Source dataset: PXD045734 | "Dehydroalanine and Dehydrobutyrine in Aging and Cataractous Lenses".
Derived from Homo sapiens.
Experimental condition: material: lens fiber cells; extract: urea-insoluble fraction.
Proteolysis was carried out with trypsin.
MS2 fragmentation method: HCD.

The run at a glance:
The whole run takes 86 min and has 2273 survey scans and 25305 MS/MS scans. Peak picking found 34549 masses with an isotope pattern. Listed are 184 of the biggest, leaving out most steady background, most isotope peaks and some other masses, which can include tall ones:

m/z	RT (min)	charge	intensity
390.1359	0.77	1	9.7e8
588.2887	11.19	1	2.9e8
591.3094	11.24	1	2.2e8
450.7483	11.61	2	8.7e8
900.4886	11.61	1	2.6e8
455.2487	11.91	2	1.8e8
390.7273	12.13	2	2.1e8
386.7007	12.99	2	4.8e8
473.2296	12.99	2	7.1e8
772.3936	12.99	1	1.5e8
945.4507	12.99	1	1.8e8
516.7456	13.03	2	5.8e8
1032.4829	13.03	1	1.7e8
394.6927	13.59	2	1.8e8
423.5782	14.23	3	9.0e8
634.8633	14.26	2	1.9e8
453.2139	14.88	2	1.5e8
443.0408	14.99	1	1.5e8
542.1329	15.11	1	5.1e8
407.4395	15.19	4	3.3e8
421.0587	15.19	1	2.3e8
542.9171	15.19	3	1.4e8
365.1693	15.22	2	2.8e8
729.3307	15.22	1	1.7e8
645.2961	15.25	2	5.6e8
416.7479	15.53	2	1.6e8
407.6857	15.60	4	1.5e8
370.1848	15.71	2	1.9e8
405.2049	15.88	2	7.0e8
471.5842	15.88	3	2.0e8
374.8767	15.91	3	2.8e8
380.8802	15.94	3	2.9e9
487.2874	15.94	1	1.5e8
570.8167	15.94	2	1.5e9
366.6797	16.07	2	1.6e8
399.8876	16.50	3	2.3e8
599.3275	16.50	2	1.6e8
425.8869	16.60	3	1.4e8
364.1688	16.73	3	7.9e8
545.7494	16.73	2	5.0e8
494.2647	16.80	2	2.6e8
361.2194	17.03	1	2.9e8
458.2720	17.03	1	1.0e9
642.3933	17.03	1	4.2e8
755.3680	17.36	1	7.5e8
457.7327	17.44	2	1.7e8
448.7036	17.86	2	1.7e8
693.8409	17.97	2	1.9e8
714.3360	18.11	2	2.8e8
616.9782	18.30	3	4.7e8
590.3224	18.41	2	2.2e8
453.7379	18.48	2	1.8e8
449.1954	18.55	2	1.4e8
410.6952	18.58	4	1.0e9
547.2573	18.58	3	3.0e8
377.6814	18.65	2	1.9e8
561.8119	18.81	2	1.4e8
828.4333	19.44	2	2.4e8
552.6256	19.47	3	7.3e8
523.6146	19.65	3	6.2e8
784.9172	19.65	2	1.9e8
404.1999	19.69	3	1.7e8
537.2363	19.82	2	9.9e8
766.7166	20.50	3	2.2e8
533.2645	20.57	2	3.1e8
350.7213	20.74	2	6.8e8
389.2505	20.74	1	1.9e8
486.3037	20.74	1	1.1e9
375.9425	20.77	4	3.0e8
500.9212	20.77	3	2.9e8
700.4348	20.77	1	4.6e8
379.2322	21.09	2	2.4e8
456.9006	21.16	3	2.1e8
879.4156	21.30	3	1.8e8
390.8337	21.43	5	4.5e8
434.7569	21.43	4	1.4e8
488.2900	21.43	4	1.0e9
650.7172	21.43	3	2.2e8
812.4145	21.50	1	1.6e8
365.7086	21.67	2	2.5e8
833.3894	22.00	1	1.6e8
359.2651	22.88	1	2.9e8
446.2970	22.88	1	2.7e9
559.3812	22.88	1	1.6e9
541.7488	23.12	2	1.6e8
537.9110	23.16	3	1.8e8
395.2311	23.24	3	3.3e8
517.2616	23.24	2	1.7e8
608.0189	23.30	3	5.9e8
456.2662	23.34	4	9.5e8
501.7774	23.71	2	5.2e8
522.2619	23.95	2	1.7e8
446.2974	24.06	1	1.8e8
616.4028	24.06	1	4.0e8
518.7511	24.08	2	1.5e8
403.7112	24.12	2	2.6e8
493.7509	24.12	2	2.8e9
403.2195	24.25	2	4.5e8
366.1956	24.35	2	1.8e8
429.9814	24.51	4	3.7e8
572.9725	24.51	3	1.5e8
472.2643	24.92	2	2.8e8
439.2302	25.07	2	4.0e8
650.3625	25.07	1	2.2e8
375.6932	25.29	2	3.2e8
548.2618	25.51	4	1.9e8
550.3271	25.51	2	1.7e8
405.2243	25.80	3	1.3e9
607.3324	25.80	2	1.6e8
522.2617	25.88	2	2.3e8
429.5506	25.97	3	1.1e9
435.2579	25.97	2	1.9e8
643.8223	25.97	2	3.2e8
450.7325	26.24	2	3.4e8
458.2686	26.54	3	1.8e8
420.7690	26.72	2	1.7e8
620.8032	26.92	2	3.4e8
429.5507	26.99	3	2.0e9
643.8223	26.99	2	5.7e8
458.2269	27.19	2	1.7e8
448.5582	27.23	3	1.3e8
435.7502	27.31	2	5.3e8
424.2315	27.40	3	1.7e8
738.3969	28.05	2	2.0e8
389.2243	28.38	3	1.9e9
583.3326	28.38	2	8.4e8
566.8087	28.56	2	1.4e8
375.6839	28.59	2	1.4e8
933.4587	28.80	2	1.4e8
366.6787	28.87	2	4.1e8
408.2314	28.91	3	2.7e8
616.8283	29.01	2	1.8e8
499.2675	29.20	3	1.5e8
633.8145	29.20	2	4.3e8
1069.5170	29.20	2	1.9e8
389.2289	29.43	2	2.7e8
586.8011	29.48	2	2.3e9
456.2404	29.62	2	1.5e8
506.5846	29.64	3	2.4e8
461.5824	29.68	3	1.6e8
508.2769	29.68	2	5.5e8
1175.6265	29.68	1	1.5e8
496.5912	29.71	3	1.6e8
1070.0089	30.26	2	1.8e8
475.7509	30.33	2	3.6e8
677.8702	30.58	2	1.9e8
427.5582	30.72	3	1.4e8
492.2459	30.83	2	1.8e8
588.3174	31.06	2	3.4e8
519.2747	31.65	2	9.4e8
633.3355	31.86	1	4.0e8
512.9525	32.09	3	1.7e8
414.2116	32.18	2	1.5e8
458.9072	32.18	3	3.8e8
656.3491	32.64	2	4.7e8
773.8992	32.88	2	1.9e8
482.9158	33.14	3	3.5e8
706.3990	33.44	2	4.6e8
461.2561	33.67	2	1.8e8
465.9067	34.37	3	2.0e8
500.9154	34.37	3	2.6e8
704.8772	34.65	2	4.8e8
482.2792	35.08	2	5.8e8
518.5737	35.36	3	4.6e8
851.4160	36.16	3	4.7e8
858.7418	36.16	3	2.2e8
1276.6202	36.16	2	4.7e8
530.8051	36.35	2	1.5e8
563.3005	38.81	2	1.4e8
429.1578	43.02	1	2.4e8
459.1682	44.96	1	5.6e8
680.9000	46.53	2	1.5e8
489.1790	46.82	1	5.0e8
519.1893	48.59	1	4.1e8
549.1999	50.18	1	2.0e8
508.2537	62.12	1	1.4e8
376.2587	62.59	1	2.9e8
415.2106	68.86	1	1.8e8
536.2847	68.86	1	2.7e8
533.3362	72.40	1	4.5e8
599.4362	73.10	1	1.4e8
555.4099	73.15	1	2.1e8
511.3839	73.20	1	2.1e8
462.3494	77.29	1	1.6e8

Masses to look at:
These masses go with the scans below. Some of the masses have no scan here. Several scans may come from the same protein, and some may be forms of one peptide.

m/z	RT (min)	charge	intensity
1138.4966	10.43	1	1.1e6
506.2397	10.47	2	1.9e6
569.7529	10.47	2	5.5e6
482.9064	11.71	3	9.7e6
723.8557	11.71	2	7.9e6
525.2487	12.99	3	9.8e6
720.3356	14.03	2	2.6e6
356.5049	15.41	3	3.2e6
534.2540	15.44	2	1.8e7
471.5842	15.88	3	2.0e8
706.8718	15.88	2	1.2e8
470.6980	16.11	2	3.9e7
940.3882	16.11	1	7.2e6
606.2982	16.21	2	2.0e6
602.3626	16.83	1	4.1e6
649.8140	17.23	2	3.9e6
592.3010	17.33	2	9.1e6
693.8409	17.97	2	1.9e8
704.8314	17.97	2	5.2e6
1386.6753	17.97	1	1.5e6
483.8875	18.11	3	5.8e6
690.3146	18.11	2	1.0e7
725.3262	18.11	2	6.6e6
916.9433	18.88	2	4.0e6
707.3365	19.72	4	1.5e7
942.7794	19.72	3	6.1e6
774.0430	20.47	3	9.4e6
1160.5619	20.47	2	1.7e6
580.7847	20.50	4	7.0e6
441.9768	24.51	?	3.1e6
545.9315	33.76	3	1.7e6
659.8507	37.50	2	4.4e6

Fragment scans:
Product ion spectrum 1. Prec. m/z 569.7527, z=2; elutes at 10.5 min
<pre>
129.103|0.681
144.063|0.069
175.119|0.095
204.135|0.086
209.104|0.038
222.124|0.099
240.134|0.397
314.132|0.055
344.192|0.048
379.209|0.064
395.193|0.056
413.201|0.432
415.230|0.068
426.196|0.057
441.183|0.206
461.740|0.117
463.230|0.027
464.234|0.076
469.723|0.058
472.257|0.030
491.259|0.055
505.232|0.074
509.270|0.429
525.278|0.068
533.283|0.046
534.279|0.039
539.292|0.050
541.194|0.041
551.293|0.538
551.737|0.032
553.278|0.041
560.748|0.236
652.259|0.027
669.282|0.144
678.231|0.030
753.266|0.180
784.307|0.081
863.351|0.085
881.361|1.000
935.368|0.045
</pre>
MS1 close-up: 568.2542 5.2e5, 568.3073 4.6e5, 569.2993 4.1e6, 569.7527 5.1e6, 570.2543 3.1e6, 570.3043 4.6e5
ID: EKPDQDAEGK with a sodium ion in place of a proton (+21.982 Da) (unlocalised)
Estimated confidence: good, 90%
Source protein: Brain acid soluble protein 1 (BASP1, P80723)
Assignments:
  881.361 y8+
  129.103 y1-H2O+
  240.134 b2-H2O+
  560.748 parent-H2O++
  441.183 y8++
  669.282 y6+
  204.135 y2+
  863.351 y8-H2O+
  784.307 y7+
  505.232 y9++
  426.196 y4+
  935.368 b8+
  678.231 int(PDQDAE(+21.98))
  652.259 y6-NH3+

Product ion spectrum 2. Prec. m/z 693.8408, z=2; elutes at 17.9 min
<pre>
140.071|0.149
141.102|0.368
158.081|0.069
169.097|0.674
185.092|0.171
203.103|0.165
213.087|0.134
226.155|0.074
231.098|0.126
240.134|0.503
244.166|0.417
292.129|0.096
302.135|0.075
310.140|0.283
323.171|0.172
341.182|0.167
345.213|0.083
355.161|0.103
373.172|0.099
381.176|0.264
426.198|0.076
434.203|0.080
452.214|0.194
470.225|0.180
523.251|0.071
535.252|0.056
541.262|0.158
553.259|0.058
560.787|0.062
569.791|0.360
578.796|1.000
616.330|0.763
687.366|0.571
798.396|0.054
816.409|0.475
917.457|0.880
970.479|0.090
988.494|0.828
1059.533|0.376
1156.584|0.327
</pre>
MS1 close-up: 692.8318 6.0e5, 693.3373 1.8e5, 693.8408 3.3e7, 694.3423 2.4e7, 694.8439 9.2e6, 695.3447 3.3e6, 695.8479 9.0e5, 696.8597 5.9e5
ID: ETPAATEAPSSTPK
Estimated confidence: firm, 99%
Source protein: Brain acid soluble protein 1 (BASP1, P80723)
Assignments:
  578.796 y12++
  917.457 y9+
  988.494 y10+
  616.330 y6+
  169.097 int(PA)
  687.366 y7+
  240.134 int(PAA)
  816.409 y8+
  244.166 y2+
  1059.533 y11+
  141.102 int(PA-CO)
  569.791 y12-H2O++
  1156.584 y12+
  310.140 b3-H2O+
  381.176 b4-H2O+
  452.214 b5-H2O+
  470.225 b5+
  185.092 int(PS)
  341.182 int(TPAA)
  203.103 a2+
  541.262 int(PAATEA)
  213.087 b2-H2O+
  231.098 b2+
  373.172 int(AATE)
  970.479 y10-H2O+
  345.213 y3+
  302.135 int(ATE)
  226.155 y2-H2O+
  553.259 b6-H2O+
  798.396 y8-H2O+

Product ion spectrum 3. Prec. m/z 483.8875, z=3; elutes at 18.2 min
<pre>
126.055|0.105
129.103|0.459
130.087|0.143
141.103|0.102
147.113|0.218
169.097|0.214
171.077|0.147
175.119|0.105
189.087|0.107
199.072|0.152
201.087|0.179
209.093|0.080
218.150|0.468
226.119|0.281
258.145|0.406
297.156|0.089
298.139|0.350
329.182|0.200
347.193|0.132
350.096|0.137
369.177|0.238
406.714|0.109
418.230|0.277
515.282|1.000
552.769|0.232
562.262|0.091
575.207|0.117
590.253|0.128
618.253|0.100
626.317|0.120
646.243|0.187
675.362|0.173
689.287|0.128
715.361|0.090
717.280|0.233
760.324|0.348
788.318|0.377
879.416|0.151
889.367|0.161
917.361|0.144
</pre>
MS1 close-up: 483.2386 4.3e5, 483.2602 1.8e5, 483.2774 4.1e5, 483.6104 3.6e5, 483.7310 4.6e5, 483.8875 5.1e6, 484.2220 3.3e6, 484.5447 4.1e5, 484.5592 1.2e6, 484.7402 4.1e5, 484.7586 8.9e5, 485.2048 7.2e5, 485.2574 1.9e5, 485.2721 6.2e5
ID: ESEPQAAAEPAEAK and a sodium ion in place of a proton (+21.982 Da), position not fixed by the fragments
Estimated confidence: good, 90%
Source protein: Brain acid soluble protein 1 (BASP1, P80723)
Assignments:
  515.282 y5+
  218.150 y2+
  129.103 y1-H2O+
  258.145 y5++
  298.139 int(PAE)
  226.119 int(PQ)
  418.230 y4+
  369.177 y7++
  552.769 y11++
  147.113 y1+
  169.097 int(PA)
  329.182 y3-H2O+
  201.087 int(AE)
  199.072 b2-H2O+
  879.416 y9+
  917.361 b9-H2O+
  130.087 y1-NH3+
  347.193 y3+
  590.253 int(PQAAAE(+21.98))
  189.087 a2+
  141.103 int(PA-CO)
  297.156 int(PQA)

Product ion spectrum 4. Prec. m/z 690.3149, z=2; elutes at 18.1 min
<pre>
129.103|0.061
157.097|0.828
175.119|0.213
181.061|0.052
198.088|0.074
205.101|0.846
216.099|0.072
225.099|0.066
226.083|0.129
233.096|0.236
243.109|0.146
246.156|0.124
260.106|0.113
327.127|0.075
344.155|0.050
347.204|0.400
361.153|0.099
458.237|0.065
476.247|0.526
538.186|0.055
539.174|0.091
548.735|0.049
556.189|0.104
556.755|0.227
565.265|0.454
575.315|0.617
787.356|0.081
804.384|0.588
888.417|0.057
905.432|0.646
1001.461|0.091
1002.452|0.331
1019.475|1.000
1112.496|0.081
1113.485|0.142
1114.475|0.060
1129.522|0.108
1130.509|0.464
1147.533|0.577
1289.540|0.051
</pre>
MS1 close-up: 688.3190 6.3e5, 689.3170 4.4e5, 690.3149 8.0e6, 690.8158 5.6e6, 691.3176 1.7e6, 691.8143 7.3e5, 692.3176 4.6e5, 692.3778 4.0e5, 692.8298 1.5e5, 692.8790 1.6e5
ID: TMQNTNDVETAR
Estimated confidence: firm, 99%
Source protein: Catenin beta-1 (CTNNB1, P35222)
Assignments:
  1019.475 y9+
  205.101 a2+
  905.432 y8+
  575.315 y5+
  804.384 y7+
  1147.533 y10+
  476.247 y4+
  1130.509 y10-NH3+
  565.265 y10-H2O++
  347.204 y3+
  1002.452 y9-NH3+
  233.096 b2+
  175.119 y1+
  243.109 int(QN)
  246.156 y2+
  260.106 int(MQ)
  1129.522 y10-H2O+
  361.153 b3+
  1001.461 y9-H2O+
  787.356 y7-NH3+
  198.088 int(NT-H2O)
  216.099 int(NT)
  458.237 y4-H2O+
  344.155 int(QNT)

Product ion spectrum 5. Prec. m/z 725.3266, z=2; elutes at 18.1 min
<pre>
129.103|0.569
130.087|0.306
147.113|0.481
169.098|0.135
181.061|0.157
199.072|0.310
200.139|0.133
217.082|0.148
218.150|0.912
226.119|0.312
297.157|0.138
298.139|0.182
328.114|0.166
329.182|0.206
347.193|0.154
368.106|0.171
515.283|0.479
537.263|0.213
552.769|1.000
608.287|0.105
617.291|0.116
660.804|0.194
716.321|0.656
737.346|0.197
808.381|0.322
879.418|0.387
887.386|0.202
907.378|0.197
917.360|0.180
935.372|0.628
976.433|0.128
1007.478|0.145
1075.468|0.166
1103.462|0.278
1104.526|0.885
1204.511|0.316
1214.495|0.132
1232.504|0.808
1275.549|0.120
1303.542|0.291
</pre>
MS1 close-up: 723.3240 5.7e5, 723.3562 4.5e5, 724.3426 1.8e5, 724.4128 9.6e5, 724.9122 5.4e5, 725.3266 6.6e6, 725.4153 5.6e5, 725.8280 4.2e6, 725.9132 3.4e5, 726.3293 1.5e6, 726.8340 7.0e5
Same neutral mass as scan 3, in a different charge state and at about the same time. The peaks in common include that scan's y1+, y2+, y3+, y5+, y9+ and y11++.
ID: ESEPQAAAEPAEAK + a sodium ion in place of a proton (+21.982 Da) (site open)
Estimated confidence: good, 90%
Source protein: Brain acid soluble protein 1 (BASP1, P80723)
Assignments:
  552.769 y11++
  218.150 y2+
  1104.526 y11+
  1232.504 b12+
  716.321 parent-H2O++
  935.372 b9+
  129.103 y1-H2O+
  147.113 y1+
  515.283 y5+
  879.418 y9+
  808.381 y8+
  1204.511 a12+
  226.119 int(PQ)
  199.072 b2-H2O+
  130.087 y1-NH3+
  1303.542 b13+
  1103.462 b11+
  329.182 y3-H2O+
  907.378 a9+
  737.346 y7+
  660.804 y13++
  298.139 int(PAE)
  917.360 b9-H2O+
  1075.468 a11+
  328.114 b3-H2O+
  347.193 y3+
  217.082 b2+
  1007.478 y10+
  297.157 int(PQA)
  169.098 int(PA)
  200.139 y2-H2O+
  1214.495 b12-H2O+
  1275.549 a13+
  617.291 y12++
  608.287 y12-H2O++

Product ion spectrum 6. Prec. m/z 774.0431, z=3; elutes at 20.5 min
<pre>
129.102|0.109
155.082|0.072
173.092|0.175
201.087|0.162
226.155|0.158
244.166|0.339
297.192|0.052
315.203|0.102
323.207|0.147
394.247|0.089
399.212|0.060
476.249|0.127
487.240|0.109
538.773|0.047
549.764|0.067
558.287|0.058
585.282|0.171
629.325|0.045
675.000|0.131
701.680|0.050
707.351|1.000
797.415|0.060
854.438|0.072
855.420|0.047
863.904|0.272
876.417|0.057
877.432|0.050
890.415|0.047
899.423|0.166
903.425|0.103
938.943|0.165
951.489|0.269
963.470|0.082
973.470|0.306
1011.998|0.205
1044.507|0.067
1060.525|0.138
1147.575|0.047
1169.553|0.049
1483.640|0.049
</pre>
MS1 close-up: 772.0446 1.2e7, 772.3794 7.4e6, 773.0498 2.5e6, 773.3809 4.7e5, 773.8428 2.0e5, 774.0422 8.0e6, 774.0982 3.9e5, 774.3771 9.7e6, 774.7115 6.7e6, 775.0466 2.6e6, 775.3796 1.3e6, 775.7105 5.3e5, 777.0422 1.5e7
ID: AEPPKAPEQEQAAPGPAAGGEAPK with a sodium ion in place of a proton (+21.982 Da) (unlocalised)
Estimated confidence: good, 90%
Source protein: Brain acid soluble protein 1 (BASP1, P80723)
Assignments:
  707.351 y22+++
  244.166 y2+
  863.904 y18++
  951.489 y11+
  1011.998 y21++
  173.092 a2+
  899.423 y19++
  938.943 b20++
  201.087 b2+
  226.155 y2-H2O+
  323.207 int(PPK)
  1060.525 y22++
  675.000 y21+++
  476.249 y11++
  129.102 y1-H2O+
  315.203 y3+
  394.247 int(PPKA)
  963.470 y20++
  155.082 int(PG)
  854.438 y10+
  399.212 y9++
  797.415 y9+
  558.287 y6+
  297.192 y3-H2O+
  890.415 y19-H2O++
  538.773 y13-NH3++
  629.325 y7+

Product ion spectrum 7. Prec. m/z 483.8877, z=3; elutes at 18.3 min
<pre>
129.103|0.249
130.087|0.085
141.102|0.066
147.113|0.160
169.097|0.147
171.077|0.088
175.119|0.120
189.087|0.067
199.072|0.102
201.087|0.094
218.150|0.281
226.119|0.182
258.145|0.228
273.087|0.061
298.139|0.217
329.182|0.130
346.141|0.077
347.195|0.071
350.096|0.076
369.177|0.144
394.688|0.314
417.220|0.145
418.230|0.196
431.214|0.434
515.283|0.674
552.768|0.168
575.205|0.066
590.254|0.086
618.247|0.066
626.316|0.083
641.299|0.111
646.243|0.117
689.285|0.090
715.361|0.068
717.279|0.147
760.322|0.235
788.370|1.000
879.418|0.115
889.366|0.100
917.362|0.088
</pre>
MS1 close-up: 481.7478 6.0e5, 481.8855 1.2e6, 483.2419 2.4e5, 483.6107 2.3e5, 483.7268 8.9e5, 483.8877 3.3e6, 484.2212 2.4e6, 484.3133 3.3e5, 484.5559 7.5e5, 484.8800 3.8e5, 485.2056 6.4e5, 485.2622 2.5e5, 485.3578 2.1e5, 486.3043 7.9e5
ID: not identified

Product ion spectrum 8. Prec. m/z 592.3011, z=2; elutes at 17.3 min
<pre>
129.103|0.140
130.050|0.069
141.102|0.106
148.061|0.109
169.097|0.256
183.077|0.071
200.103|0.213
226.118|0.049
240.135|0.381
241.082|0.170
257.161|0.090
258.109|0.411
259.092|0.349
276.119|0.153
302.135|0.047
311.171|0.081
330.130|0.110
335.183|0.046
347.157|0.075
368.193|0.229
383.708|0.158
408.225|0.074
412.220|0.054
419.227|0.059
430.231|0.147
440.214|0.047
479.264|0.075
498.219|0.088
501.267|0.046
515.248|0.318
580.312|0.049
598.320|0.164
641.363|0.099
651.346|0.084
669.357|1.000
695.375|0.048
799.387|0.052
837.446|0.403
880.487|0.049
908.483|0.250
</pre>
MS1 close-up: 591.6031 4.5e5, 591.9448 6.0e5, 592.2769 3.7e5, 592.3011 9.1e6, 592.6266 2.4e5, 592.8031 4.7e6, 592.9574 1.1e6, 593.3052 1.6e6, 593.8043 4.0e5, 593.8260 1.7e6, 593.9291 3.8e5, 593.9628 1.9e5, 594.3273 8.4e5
ID: KTEAPAAPAAQE
Estimated confidence: firm, 99%
Source protein: Brain acid soluble protein 1 (BASP1, P80723)
Assignments:
  669.357 b7+
  258.109 y2-H2O+
  837.446 b9+
  240.135 int(APA)
  259.092 y2-NH3+
  515.248 y5+
  169.097 int(AP)
  908.483 b10+
  368.193 int(PAAQ)
  200.103 int(AQ)
  598.320 b6+
  383.708 b8++
  276.119 y2+
  430.231 b4+
  330.130 y3-NH3+
  148.061 y1+
  141.102 int(AP-CO)
  641.363 a7+
  498.219 y5-NH3+
  651.346 b7-H2O+
  311.171 int(APAA)
  479.264 int(PAAPAA)
  347.157 y3+
  408.225 int(PAAPA)
  130.050 y1-H2O+
  419.227 b9++
  412.220 b4-H2O+
  580.312 b6-H2O+
  880.487 a10+
  302.135 int(TEA)
  335.183 b7++

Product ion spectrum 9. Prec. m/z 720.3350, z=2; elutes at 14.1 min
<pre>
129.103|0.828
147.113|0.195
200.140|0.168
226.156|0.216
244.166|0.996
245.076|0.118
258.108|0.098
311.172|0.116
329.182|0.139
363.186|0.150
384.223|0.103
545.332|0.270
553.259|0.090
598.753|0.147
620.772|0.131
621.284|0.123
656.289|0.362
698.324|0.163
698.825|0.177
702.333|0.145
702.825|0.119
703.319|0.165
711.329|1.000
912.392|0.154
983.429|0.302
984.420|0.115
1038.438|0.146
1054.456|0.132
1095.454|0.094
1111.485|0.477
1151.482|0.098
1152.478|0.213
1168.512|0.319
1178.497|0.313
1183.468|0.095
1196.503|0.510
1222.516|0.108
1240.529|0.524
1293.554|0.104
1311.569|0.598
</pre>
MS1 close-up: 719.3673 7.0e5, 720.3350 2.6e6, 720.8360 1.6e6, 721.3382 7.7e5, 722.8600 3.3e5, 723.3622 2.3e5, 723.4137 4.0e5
ID: KAEGAATEEEGTPK plus a sodium ion in place of a proton (+21.982 Da), site not determined
Estimated confidence: good, 90%
Source protein: Brain acid soluble protein 1 (BASP1, P80723)
Assignments:
  711.329 parent-H2O++
  244.166 y2+
  129.103 y1-H2O+
  1311.569 y13+
  1240.529 y12+
  1196.503 b12+
  1111.485 y11+
  656.289 y13++
  1168.512 a12+
  1178.497 b12-H2O+
  983.429 y9+
  226.156 y2-H2O+
  147.113 y1+
  200.140 b2+
  912.392 y8+
  598.753 b12++
  1038.438 b10+
  329.182 b3+
  1054.456 y10+
  620.772 y12++
  311.172 b3-H2O+
  1222.516 y12-H2O+
  1293.554 b13+
  384.223 y4-H2O+
  258.108 int(AEG)
  1095.454 b11+
  553.259 y5+

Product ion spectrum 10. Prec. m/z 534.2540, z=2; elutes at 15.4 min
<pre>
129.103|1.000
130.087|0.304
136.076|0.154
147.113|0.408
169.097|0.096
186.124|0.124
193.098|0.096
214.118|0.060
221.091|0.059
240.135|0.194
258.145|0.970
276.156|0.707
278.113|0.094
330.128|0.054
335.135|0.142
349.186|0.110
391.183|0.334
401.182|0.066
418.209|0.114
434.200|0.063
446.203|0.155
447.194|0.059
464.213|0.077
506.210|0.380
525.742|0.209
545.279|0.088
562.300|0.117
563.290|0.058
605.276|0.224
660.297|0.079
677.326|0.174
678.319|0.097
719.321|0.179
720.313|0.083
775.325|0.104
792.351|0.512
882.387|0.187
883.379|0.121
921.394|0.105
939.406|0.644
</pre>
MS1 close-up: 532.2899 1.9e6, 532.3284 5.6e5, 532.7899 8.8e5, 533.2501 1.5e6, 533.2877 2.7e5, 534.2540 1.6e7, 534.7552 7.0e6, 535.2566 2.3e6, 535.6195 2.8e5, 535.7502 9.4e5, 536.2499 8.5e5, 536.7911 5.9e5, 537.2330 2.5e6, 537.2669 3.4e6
ID: KGYNVN(+0.98)DEK
Estimated confidence: firm, 99%
Source protein: Brain acid soluble protein 1 (BASP1, P80723)
Assignments:
  129.103 y1-H2O+
  258.145 y2-H2O+
  276.156 y2+
  939.406 y8+
  792.351 b7+
  147.113 y1+
  506.210 y4+
  391.183 y3+
  130.087 y1-NH3+
  605.276 y5+
  525.742 parent-NH3++
  882.387 y7+
  719.321 y6+
  677.326 b6+
  446.203 b4-NH3+
  136.076 immonium Y
  335.135 int(GYN)
  186.124 b2+
  562.300 b5+
  349.186 b3+
  921.394 b8+
  775.325 b7-NH3+
  193.098 int(GY-CO)
  169.097 b2-NH3+
  278.113 int(YN)
  660.297 b6-NH3+
  434.200 int(GYNV)
  214.118 int(NV)
  221.091 int(GY)
  330.128 int(VN(+0.98)D)

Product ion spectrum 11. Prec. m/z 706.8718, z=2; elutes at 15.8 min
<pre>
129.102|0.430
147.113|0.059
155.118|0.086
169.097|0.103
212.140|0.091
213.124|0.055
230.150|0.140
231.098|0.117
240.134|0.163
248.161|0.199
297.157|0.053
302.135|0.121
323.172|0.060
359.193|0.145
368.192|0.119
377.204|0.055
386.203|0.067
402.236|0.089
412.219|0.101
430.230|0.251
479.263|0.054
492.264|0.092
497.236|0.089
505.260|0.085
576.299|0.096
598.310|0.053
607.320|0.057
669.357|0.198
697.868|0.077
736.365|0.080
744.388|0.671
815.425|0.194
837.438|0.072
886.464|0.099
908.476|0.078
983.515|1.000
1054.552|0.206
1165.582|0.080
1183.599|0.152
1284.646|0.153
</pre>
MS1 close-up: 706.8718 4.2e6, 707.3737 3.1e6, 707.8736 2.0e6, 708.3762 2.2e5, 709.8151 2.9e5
Compared with scan 8, this peptide measures about 229.14 Da heavier. The peaks in common include scan 8's b4+, b7+ and b10+. Shifted by that mass: scan 8's y1+ to 377.204 (y3+ here), y2+ to 505.260 (y4+ here), y3+ to 576.299 (y5+ here), y5+ to 744.388 (y7+ here).
ID: KTEAPAAPAAQETK
Estimated confidence: firm, 99%
Source protein: Brain acid soluble protein 1 (BASP1, P80723)
Assignments:
  983.515 y10+
  744.388 y7+
  129.102 y1-H2O+
  430.230 b4+
  1054.552 y11+
  248.161 y2+
  669.357 b7+
  815.425 y8+
  240.134 int(APA)
  1284.646 y13+
  1183.599 y12+
  359.193 b3+
  230.150 b2+
  302.135 int(TEA)
  368.192 int(PAAQ)
  231.098 int(TE)
  169.097 int(AP)
  412.219 b4-H2O+
  886.464 y9+
  576.299 y5+
  492.264 y10++
  212.140 b2-H2O+
  497.236 int(PAAQE)
  402.236 a4+
  505.260 y4+
  1165.582 b12+
  908.476 b10+
  697.868 parent-H2O++
  147.113 y1+
  213.124 b2-NH3+
  377.204 y3+
  479.263 int(PAAPAA)

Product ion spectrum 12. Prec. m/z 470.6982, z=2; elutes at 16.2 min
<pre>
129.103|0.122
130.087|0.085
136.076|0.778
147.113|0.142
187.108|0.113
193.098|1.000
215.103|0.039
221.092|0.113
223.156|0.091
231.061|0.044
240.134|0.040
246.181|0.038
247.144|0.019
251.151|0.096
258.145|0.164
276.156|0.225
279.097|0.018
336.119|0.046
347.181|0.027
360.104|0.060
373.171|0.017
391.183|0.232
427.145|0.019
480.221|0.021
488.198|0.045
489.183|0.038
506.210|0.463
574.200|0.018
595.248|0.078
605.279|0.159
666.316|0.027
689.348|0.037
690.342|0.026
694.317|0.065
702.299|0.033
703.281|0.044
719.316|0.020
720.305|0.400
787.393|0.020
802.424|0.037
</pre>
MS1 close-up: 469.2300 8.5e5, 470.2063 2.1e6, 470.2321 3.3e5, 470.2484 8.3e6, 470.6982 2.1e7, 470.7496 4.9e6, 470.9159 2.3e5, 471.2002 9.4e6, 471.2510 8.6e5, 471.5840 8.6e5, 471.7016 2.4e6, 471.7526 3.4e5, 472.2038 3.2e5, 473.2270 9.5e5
Against scan 10, the neutral mass is about 127.11 Da lighter. Recurring here: scan 10's y1+, y2+, y3+, y4+ and y5+.
ID: GYN(+0.98)VN(+0.98)DEK
Estimated confidence: firm, 99%
Source protein: Brain acid soluble protein 1 (BASP1, P80723)
Assignments:
  193.098 a2+
  136.076 immonium Y
  506.210 y4+
  720.305 y6+
  391.183 y3+
  276.156 y2+
  258.145 y2-H2O+
  605.279 y5+
  147.113 y1+
  129.103 y1-H2O+
  187.108 int(N(+0.98)V-CO)
  221.092 b2+
  130.087 y1-NH3+
  360.104 int(N(+0.98)DE)
  336.119 b3+
  488.198 y4-H2O+
  231.061 int(N(+0.98)D)
  703.281 y6-NH3+
  215.103 int(N(+0.98)V)
  489.183 y4-NH3+
  702.299 y6-H2O+
  279.097 int(YN(+0.98))
  373.171 y3-H2O+

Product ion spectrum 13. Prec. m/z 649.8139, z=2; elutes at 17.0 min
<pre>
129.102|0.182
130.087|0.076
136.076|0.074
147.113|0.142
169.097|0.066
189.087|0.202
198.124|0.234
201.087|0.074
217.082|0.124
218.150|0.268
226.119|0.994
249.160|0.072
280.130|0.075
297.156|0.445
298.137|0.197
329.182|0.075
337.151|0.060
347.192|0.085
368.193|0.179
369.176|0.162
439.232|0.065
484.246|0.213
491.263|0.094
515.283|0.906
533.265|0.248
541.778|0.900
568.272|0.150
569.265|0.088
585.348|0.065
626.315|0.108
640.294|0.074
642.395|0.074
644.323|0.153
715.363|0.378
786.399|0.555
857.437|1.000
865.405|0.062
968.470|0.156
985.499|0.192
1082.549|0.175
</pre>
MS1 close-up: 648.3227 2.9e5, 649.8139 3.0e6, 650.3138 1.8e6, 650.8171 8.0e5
Relative to scan 5, this peptide measures about 151.03 Da lighter. The peaks in common include that scan's y1+, y2+, y3+ and y5+. Shifted by that mass, divided by the ion's charge: that scan's y12++ to 541.778 (y11++ here).
ID: SEPQAAAEPAEAK
Estimated confidence: firm, 99%
Source protein: Brain acid soluble protein 1 (BASP1, P80723)
Assignments:
  857.437 y9+
  226.119 int(PQ)
  515.283 y5+
  541.778 y11++
  786.399 y8+
  297.156 int(PQA)
  715.363 y7+
  218.150 y2+
  533.265 y11-NH3++
  198.124 int(PQ-CO)
  484.246 y10-H2O++
  189.087 a2+
  298.137 int(AEP)
  985.499 y10+
  129.102 y1-H2O+
  368.193 int(PQAA)
  1082.549 y11+
  369.176 int(AAEP)
  968.470 y10-NH3+
  644.323 y6+
  568.272 int(PQAAAE)
  147.113 y1+
  217.082 b2+
  626.315 y6-H2O+
  347.192 y3+
  130.087 y1-NH3+
  280.130 int(AEP-H2O)
  329.182 y3-H2O+
  201.087 int(AE)
  169.097 int(PA)
  439.232 int(PQAAA)

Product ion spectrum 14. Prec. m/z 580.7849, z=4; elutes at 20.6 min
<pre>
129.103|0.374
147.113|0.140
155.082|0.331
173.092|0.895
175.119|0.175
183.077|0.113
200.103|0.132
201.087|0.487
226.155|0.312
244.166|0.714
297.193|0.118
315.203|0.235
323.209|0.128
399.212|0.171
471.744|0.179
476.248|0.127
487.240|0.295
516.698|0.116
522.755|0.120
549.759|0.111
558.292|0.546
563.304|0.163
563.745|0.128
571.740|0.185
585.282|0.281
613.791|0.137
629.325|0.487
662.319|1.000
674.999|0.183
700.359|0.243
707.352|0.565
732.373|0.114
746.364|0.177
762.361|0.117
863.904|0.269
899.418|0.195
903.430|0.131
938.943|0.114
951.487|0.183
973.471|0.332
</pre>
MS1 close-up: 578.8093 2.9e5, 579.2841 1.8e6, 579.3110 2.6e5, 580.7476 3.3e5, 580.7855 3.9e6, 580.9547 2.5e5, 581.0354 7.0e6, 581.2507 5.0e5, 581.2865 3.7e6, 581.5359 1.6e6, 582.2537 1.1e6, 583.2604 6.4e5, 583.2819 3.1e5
Same neutral mass as scan 6, at another charge and at about the same time. Shared peaks include scan 6's y7+, y9++, y11+, y11++, y18++, y19++, y21+++ and y22+++.
ID: AEPPKAPEQEQAAPGPAAGGEAPK plus a sodium ion in place of a proton (+21.982 Da), site not determined
Estimated confidence: good, 90%
Source protein: Brain acid soluble protein 1 (BASP1, P80723)
Assignments:
  173.092 a2+
  244.166 y2+
  707.352 y22+++
  558.292 y6+
  629.325 y7+
  201.087 b2+
  129.103 y1-H2O+
  155.082 int(PG)
  226.155 y2-H2O+
  863.904 y18++
  700.359 y8+
  315.203 y3+
  899.418 y19++
  951.487 y11+
  674.999 y21+++
  399.212 y9++
  147.113 y1+
  200.103 int(QA)
  323.209 int(PPK)
  476.248 y11++
  297.193 y3-H2O+
  762.361 b15++
  938.943 b20++
  183.077 b2-H2O+

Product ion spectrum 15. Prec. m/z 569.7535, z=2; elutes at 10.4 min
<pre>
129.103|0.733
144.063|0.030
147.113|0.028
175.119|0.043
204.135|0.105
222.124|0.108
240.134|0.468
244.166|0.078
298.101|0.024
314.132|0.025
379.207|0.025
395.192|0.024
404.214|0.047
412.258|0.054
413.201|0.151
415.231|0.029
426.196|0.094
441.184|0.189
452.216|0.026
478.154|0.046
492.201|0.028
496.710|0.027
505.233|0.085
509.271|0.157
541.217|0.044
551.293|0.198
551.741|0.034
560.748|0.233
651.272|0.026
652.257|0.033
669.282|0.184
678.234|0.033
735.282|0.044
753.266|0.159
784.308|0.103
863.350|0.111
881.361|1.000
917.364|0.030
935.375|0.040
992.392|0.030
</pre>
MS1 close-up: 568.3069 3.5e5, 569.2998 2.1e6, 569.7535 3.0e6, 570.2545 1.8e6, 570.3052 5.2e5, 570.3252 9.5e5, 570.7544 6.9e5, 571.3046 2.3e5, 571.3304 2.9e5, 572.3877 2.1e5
Same precursor as scan 1 and at about the same time. A modification may sit on another residue here, which would move the fragments between the two sites. Recurring here: scan 1's b8+, y2+, y6+, y7+, y8+, y8++ and y9++.
ID: EKPDQDAEGK + a sodium ion in place of a proton (+21.982 Da) (site open)
Estimated confidence: good, 90%
Source protein: Brain acid soluble protein 1 (BASP1, P80723)
Assignments:
  881.361 y8+
  129.103 y1-H2O+
  240.134 b2-H2O+
  560.748 parent-H2O++
  441.184 y8++
  669.282 y6+
  863.350 y8-H2O+
  204.135 y2+
  784.308 y7+
  505.233 y9++
  404.214 y4+
  478.154 int(PDQD(+21.98))
  935.375 b8+
  652.257 y6-NH3+
  678.234 int(PDQD(+21.98)AE)
  917.364 b8-H2O+
  992.392 b9+
  147.113 y1+
  651.272 y6-H2O+
  452.216 b4-H2O+

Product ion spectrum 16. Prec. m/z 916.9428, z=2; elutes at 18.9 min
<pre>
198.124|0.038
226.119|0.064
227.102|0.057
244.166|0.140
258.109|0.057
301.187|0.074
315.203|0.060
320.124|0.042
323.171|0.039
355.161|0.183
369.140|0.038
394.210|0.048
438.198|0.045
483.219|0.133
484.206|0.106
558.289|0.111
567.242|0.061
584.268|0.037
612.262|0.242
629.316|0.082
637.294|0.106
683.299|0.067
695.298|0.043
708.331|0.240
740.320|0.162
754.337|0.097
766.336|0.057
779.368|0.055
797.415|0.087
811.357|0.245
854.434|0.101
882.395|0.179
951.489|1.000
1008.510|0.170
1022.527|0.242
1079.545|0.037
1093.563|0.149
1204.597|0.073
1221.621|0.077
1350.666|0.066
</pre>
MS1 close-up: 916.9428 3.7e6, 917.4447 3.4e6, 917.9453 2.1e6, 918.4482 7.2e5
Relative to scan 6, the neutral mass is about 487.24 Da lighter. The peaks in common include scan 6's y2+, y3+, y6+, y9+, y10+ and y11+.
ID: (+57.02)-APEQEQAAPGPAAGGEAPK
Estimated confidence: fair, 75%
Source protein: Brain acid soluble protein 1 (BASP1, P80723), if the peptide is right
Assignments:
  951.489 y11+
  811.357 b7+
  612.262 b5+
  1022.527 y12+
  355.161 b3+
  882.395 b8+
  740.320 b6+
  1093.563 y13+
  244.166 y2+
  483.219 b4+
  558.289 y6+
  484.206 int(PEQE)
  854.434 y10+
  797.415 y9+
  1221.621 y14+
  1204.597 y14-NH3+
  683.299 int(PEQEQA)
  1350.666 y15+
  226.119 b2+
  315.203 y3+
  258.109 int(EQ)
  227.102 int(PE)
  394.210 int(PGPAA)
  323.171 int(APGP)
  198.124 a2+
  584.268 a5+

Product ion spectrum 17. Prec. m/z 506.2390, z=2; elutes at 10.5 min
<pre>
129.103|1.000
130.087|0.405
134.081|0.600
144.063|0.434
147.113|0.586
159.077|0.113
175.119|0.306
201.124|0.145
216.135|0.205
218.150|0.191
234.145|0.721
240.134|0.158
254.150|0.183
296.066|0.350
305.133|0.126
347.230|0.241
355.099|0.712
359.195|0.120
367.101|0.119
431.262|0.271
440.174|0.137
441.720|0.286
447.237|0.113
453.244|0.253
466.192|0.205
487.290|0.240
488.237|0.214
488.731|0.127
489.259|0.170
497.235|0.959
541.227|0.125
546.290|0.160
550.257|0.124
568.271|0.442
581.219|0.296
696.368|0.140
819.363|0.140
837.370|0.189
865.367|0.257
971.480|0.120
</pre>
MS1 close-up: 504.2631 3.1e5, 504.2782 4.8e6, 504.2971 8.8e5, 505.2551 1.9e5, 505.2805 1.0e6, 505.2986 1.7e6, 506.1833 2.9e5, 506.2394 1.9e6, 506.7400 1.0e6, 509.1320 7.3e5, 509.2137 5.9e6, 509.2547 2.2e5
ID: EGEKDAAAAK plus a sodium ion in place of a proton (+21.982 Da), site not determined
Estimated confidence: good, 90%
Source protein: Brain acid soluble protein 1 (BASP1, P80723)
Assignments:
  129.103 y1-H2O+
  497.235 parent-H2O++
  147.113 y1+
  130.087 y1-NH3+
  581.219 b5+
  441.720 y9++
  431.262 y5+
  865.367 b9+
  216.135 y5++
  466.192 b4+
  218.150 y2+
  837.370 a9+
  546.290 y6+
  201.124 y2-NH3+
  159.077 a2+

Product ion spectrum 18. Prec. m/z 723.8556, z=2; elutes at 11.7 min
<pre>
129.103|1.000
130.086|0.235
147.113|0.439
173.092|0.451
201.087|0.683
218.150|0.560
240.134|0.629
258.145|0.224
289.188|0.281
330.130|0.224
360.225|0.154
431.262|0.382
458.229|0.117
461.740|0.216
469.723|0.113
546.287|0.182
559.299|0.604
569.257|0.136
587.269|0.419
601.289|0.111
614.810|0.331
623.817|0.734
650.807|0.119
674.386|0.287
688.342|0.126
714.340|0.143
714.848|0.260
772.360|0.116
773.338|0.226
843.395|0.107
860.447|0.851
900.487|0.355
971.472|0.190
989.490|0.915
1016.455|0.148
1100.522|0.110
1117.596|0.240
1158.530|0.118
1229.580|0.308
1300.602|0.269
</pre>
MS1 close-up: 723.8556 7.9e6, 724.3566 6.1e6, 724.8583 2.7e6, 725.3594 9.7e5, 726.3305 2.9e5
Compared with scan 17, the neutral mass is about 435.23 Da heavier. Shared peaks include that scan's y1+, y2+, y5+ and y6+. Moved by the same mass: scan 17's b5+ to 1016.455 (b9+ here), b9+ to 1300.602 (b13+ here).
ID: AEEKEGEKDAAAAK
Estimated confidence: firm, 99%
Source protein: Brain acid soluble protein 1 (BASP1, P80723)
Assignments:
  129.103 y1-H2O+
  989.490 y10+
  860.447 y9+
  623.817 y12++
  201.087 b2+
  240.134 int(EK-H2O)
  559.299 y11++
  218.150 y2+
  173.092 a2+
  147.113 y1+
  587.269 b5+
  431.262 y5+
  614.810 y12-H2O++
  1229.580 b12+
  674.386 y7+
  289.188 y3+
  1300.602 b13+
  714.848 parent-H2O++
  1117.596 y11+
  130.086 y1-NH3+
  773.338 b7+
  258.145 int(EK)
  330.130 b3+
  971.472 y10-H2O+
  546.287 y6+
  360.225 y4+
  1016.455 b9+
  569.257 b5-H2O+
  688.342 y13++
  650.807 b13++
  1158.530 b11+
  458.229 b4+

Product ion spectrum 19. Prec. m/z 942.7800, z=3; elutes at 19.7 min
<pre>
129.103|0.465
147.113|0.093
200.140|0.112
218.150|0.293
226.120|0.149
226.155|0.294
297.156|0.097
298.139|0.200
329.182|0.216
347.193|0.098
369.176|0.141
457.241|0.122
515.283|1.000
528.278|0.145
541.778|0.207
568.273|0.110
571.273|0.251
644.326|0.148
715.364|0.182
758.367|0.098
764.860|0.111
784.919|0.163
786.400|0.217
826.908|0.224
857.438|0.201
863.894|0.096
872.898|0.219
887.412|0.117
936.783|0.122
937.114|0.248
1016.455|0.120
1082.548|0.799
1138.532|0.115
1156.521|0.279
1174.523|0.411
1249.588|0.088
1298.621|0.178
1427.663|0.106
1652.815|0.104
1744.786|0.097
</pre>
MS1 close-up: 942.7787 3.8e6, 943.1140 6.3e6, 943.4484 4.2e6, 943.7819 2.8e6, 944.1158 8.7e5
Against scan 13, the neutral mass is about 1527.70 Da heavier. The peaks in common include scan 13's y3+, y5+, y6+, y7+, y8+, y9+, y11+ and y11++. Shifted by that mass: scan 13's b2+ to 1744.786 (b17+ here).
ID: KAEGAATEEEGTPKESEPQAAAEPAEAK
Estimated confidence: firm, 99%
Source protein: Brain acid soluble protein 1 (BASP1, P80723)
Assignments:
  515.283 y5+
  1082.548 y11+
  129.103 y1-H2O+
  1174.523 b12+
  226.155 int(PK)
  218.150 y2+
  1156.521 b23++
  571.273 int(PKESE)
  937.114 parent-NH3+++
  826.908 y16++
  872.898 b17++
  786.400 y8+
  329.182 b3+
  541.778 y11++
  857.438 y9+
  298.139 int(AEP)
  715.364 y7+
  1298.621 y13+
  226.120 int(PQ)
  644.326 y6+
  528.278 b6+
  369.176 b4-NH3+
  457.241 b5+
  936.783 parent-H2O+++
  1016.455 b10+
  887.412 b9+
  200.140 b2+
  764.860 b15++
  568.273 int(PQAAAE)
  1427.663 y14+
  1652.815 y16+
  758.367 b8+
  347.193 y3+
  1744.786 b17+
  297.156 int(PQA)
  863.894 b17-H2O++
  147.113 y1+
  1249.588 y25++

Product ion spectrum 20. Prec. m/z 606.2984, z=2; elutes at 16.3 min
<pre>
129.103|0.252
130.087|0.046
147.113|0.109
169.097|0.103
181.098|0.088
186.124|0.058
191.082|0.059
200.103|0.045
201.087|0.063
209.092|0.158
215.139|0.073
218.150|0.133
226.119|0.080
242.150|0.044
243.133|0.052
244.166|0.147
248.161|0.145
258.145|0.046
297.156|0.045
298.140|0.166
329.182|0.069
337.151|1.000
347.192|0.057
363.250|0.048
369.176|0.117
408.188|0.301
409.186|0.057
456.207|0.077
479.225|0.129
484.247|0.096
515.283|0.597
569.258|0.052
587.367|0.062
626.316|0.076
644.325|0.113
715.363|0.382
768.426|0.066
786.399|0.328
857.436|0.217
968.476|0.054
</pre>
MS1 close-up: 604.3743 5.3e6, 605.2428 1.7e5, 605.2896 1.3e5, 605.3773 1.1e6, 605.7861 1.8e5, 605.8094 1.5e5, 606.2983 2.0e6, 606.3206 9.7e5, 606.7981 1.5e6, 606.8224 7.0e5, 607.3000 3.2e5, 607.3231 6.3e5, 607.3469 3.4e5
Against scan 13, the neutral mass is about 87.03 Da lighter. Shared peaks include that scan's y1+, y2+, y3+, y5+, y6+, y7+, y8+ and y9+.
ID: EPQAAAEPAEAK
Estimated confidence: firm, 99%
Source protein: Brain acid soluble protein 1 (BASP1, P80723)
Assignments:
  337.151 b3-H2O+
  515.283 y5+
  715.363 y7+
  786.399 y8+
  408.188 b4-H2O+
  129.103 y1-H2O+
  857.436 y9+
  298.140 int(AEP)
  209.092 b2-H2O+
  218.150 y2+
  479.225 b5-H2O+
  369.176 int(AAEP)
  644.325 y6+
  147.113 y1+
  169.097 int(PA)
  484.247 y10-H2O++
  226.119 int(PQ)
  626.316 y6-H2O+
  329.182 y3-H2O+
  201.087 int(AE)
  347.192 y3+
  968.476 y10-NH3+
  130.087 y1-NH3+
  200.103 int(QA)
  297.156 int(PQA)

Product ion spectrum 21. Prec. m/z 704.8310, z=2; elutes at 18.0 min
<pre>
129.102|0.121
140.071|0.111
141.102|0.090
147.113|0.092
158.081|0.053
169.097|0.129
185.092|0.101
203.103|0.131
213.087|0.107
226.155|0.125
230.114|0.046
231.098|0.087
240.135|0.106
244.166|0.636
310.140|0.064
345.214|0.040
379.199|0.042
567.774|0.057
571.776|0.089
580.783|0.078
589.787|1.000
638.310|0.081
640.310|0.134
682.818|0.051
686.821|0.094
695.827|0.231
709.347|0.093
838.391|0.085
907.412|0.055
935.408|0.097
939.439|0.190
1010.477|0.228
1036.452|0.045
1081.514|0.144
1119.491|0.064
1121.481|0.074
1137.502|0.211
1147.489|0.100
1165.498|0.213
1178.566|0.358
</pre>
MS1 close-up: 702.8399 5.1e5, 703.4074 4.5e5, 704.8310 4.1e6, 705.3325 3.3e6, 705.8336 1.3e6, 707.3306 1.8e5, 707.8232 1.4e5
ID: unknown

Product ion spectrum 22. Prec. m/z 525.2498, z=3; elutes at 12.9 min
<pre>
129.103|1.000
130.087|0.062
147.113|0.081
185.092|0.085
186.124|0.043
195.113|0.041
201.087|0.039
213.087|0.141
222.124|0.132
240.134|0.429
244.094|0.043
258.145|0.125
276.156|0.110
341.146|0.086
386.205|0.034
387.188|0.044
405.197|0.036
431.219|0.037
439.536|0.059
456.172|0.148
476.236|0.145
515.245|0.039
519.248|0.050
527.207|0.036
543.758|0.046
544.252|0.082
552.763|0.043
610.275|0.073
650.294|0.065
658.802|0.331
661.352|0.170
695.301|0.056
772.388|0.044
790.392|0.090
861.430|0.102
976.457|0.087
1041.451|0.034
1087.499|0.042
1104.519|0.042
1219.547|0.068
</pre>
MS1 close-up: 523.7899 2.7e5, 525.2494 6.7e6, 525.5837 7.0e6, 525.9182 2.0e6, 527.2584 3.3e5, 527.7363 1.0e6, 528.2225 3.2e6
Relative to scan 15, this peptide measures about 435.24 Da heavier. Recurring here: that scan's y1+. Moved by the same mass, divided by the ion's charge: that scan's y6+ to 1104.519 (y10+ here), y7+ to 1219.547 (y11+ here), y8++ to 658.802 (y12++ here).
ID: EKPDQDAEGKAEEK
Estimated confidence: firm, 99%
Source protein: Brain acid soluble protein 1 (BASP1, P80723)
Assignments:
  129.103 y1-H2O+
  240.134 b2-H2O+
  658.802 y12++
  661.352 y6+
  456.172 int(PDQD)
  476.236 y4+
  213.087 int(PD)
  258.145 b2+
  276.156 y2+
  861.430 y8+
  790.392 y7+
  976.457 y9+
  341.146 int(PDQ)
  185.092 int(PD-CO)
  544.252 y10-NH3++
  147.113 y1+
  610.275 y11++
  1219.547 y11+
  650.294 y12-NH3++
  130.087 y1-NH3+
  439.536 y12+++
  695.301 b6-H2O+
  519.248 parent-H2O+++
  543.758 y10-H2O++
  387.188 y3-H2O+
  772.388 y7-H2O+
  552.763 y10++
  186.124 int(GK)
  244.094 int(DQ)
  1104.519 y10+
  1087.499 y10-NH3+
  201.087 int(AE)
  431.219 y8++
  527.207 int(PDQDA)
  405.197 y3+
  386.205 int(AEGK)

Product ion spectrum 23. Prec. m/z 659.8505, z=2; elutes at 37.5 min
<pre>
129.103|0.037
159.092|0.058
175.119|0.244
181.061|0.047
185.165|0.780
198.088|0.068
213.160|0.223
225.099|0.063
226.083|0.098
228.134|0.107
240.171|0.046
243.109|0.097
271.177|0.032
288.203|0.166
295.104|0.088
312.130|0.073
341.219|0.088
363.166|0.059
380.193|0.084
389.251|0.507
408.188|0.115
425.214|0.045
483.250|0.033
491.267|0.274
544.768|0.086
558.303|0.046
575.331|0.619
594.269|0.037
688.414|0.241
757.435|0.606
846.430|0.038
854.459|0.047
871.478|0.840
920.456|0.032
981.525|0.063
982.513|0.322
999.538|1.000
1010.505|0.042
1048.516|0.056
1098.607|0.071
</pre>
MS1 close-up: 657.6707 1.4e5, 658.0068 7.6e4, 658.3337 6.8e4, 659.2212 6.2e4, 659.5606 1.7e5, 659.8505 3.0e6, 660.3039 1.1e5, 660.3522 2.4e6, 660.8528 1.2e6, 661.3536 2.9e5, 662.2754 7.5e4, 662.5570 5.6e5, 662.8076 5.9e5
ID: unassigned

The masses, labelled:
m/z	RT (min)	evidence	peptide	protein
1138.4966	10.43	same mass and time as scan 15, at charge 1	EKPDQDAEGK and a sodium ion in place of a proton (+21.982 Da), position not fixed by the fragments	BASP1
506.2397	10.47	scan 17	EGEKDAAAAK plus a sodium ion in place of a proton (+21.982 Da), site not determined	BASP1
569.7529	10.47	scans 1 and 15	EKPDQDAEGK with a sodium ion in place of a proton (+21.982 Da); the site is not settled	BASP1
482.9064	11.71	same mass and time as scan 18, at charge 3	AEEKEGEKDAAAAK	BASP1
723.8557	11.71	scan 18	AEEKEGEKDAAAAK	BASP1
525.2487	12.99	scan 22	EKPDQDAEGKAEEK	BASP1
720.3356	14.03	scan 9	KAEGAATEEEGTPK + a sodium ion in place of a proton (+21.982 Da) (site open)	BASP1
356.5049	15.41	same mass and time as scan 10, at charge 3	KGYNVN(+0.98)DEK	BASP1
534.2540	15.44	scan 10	KGYNVN(+0.98)DEK	BASP1
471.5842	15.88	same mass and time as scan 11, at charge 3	KTEAPAAPAAQETK	BASP1
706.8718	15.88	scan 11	KTEAPAAPAAQETK	BASP1
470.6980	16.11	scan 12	GYN(+0.98)VN(+0.98)DEK	BASP1
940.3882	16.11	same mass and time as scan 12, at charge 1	GYN(+0.98)VN(+0.98)DEK	BASP1
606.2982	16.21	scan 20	EPQAAAEPAEAK	BASP1
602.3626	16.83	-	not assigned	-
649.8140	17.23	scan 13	SEPQAAAEPAEAK	BASP1
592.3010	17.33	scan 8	KTEAPAAPAAQE	BASP1
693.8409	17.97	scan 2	ETPAATEAPSSTPK	BASP1
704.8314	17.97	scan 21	not assigned	-
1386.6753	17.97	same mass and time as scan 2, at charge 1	ETPAATEAPSSTPK	BASP1
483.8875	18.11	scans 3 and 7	ESEPQAAAEPAEAK, carrying a sodium ion in place of a proton (+21.982 Da) at an undetermined site	BASP1
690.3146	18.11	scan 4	TMQNTNDVETAR	CTNNB1
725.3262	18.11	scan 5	ESEPQAAAEPAEAK with a sodium ion in place of a proton (+21.982 Da); the site is not settled	BASP1
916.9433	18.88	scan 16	(+57.02)-APEQEQAAPGPAAGGEAPK (uncertain)	BASP1, if the peptide is right
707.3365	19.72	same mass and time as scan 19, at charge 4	KAEGAATEEEGTPKESEPQAAAEPAEAK	BASP1
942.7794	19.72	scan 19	KAEGAATEEEGTPKESEPQAAAEPAEAK	BASP1
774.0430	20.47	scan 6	AEPPKAPEQEQAAPGPAAGGEAPK with a sodium ion in place of a proton (+21.982 Da); the site is not settled	BASP1
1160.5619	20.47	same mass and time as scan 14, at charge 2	AEPPKAPEQEQAAPGPAAGGEAPK plus a sodium ion in place of a proton (+21.982 Da), site not determined	BASP1
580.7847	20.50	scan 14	AEPPKAPEQEQAAPGPAAGGEAPK with a sodium ion in place of a proton (+21.982 Da); the site is not settled	BASP1
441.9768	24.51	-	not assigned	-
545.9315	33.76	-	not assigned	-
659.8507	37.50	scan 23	not assigned	-

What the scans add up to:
- Scans 1, 2, 3, 5, 6, 8, 9, 10, 11, 12, 13, 14, 15, 17, 18, 19, 20 and 22: 15 peptides of Brain acid soluble protein 1 (BASP1, P80723). These scans cover residues 10-18, 25-52, 56-79, 98-121, 150-163 and 185-198 of its 227 residues. Scan 16 may belong here too.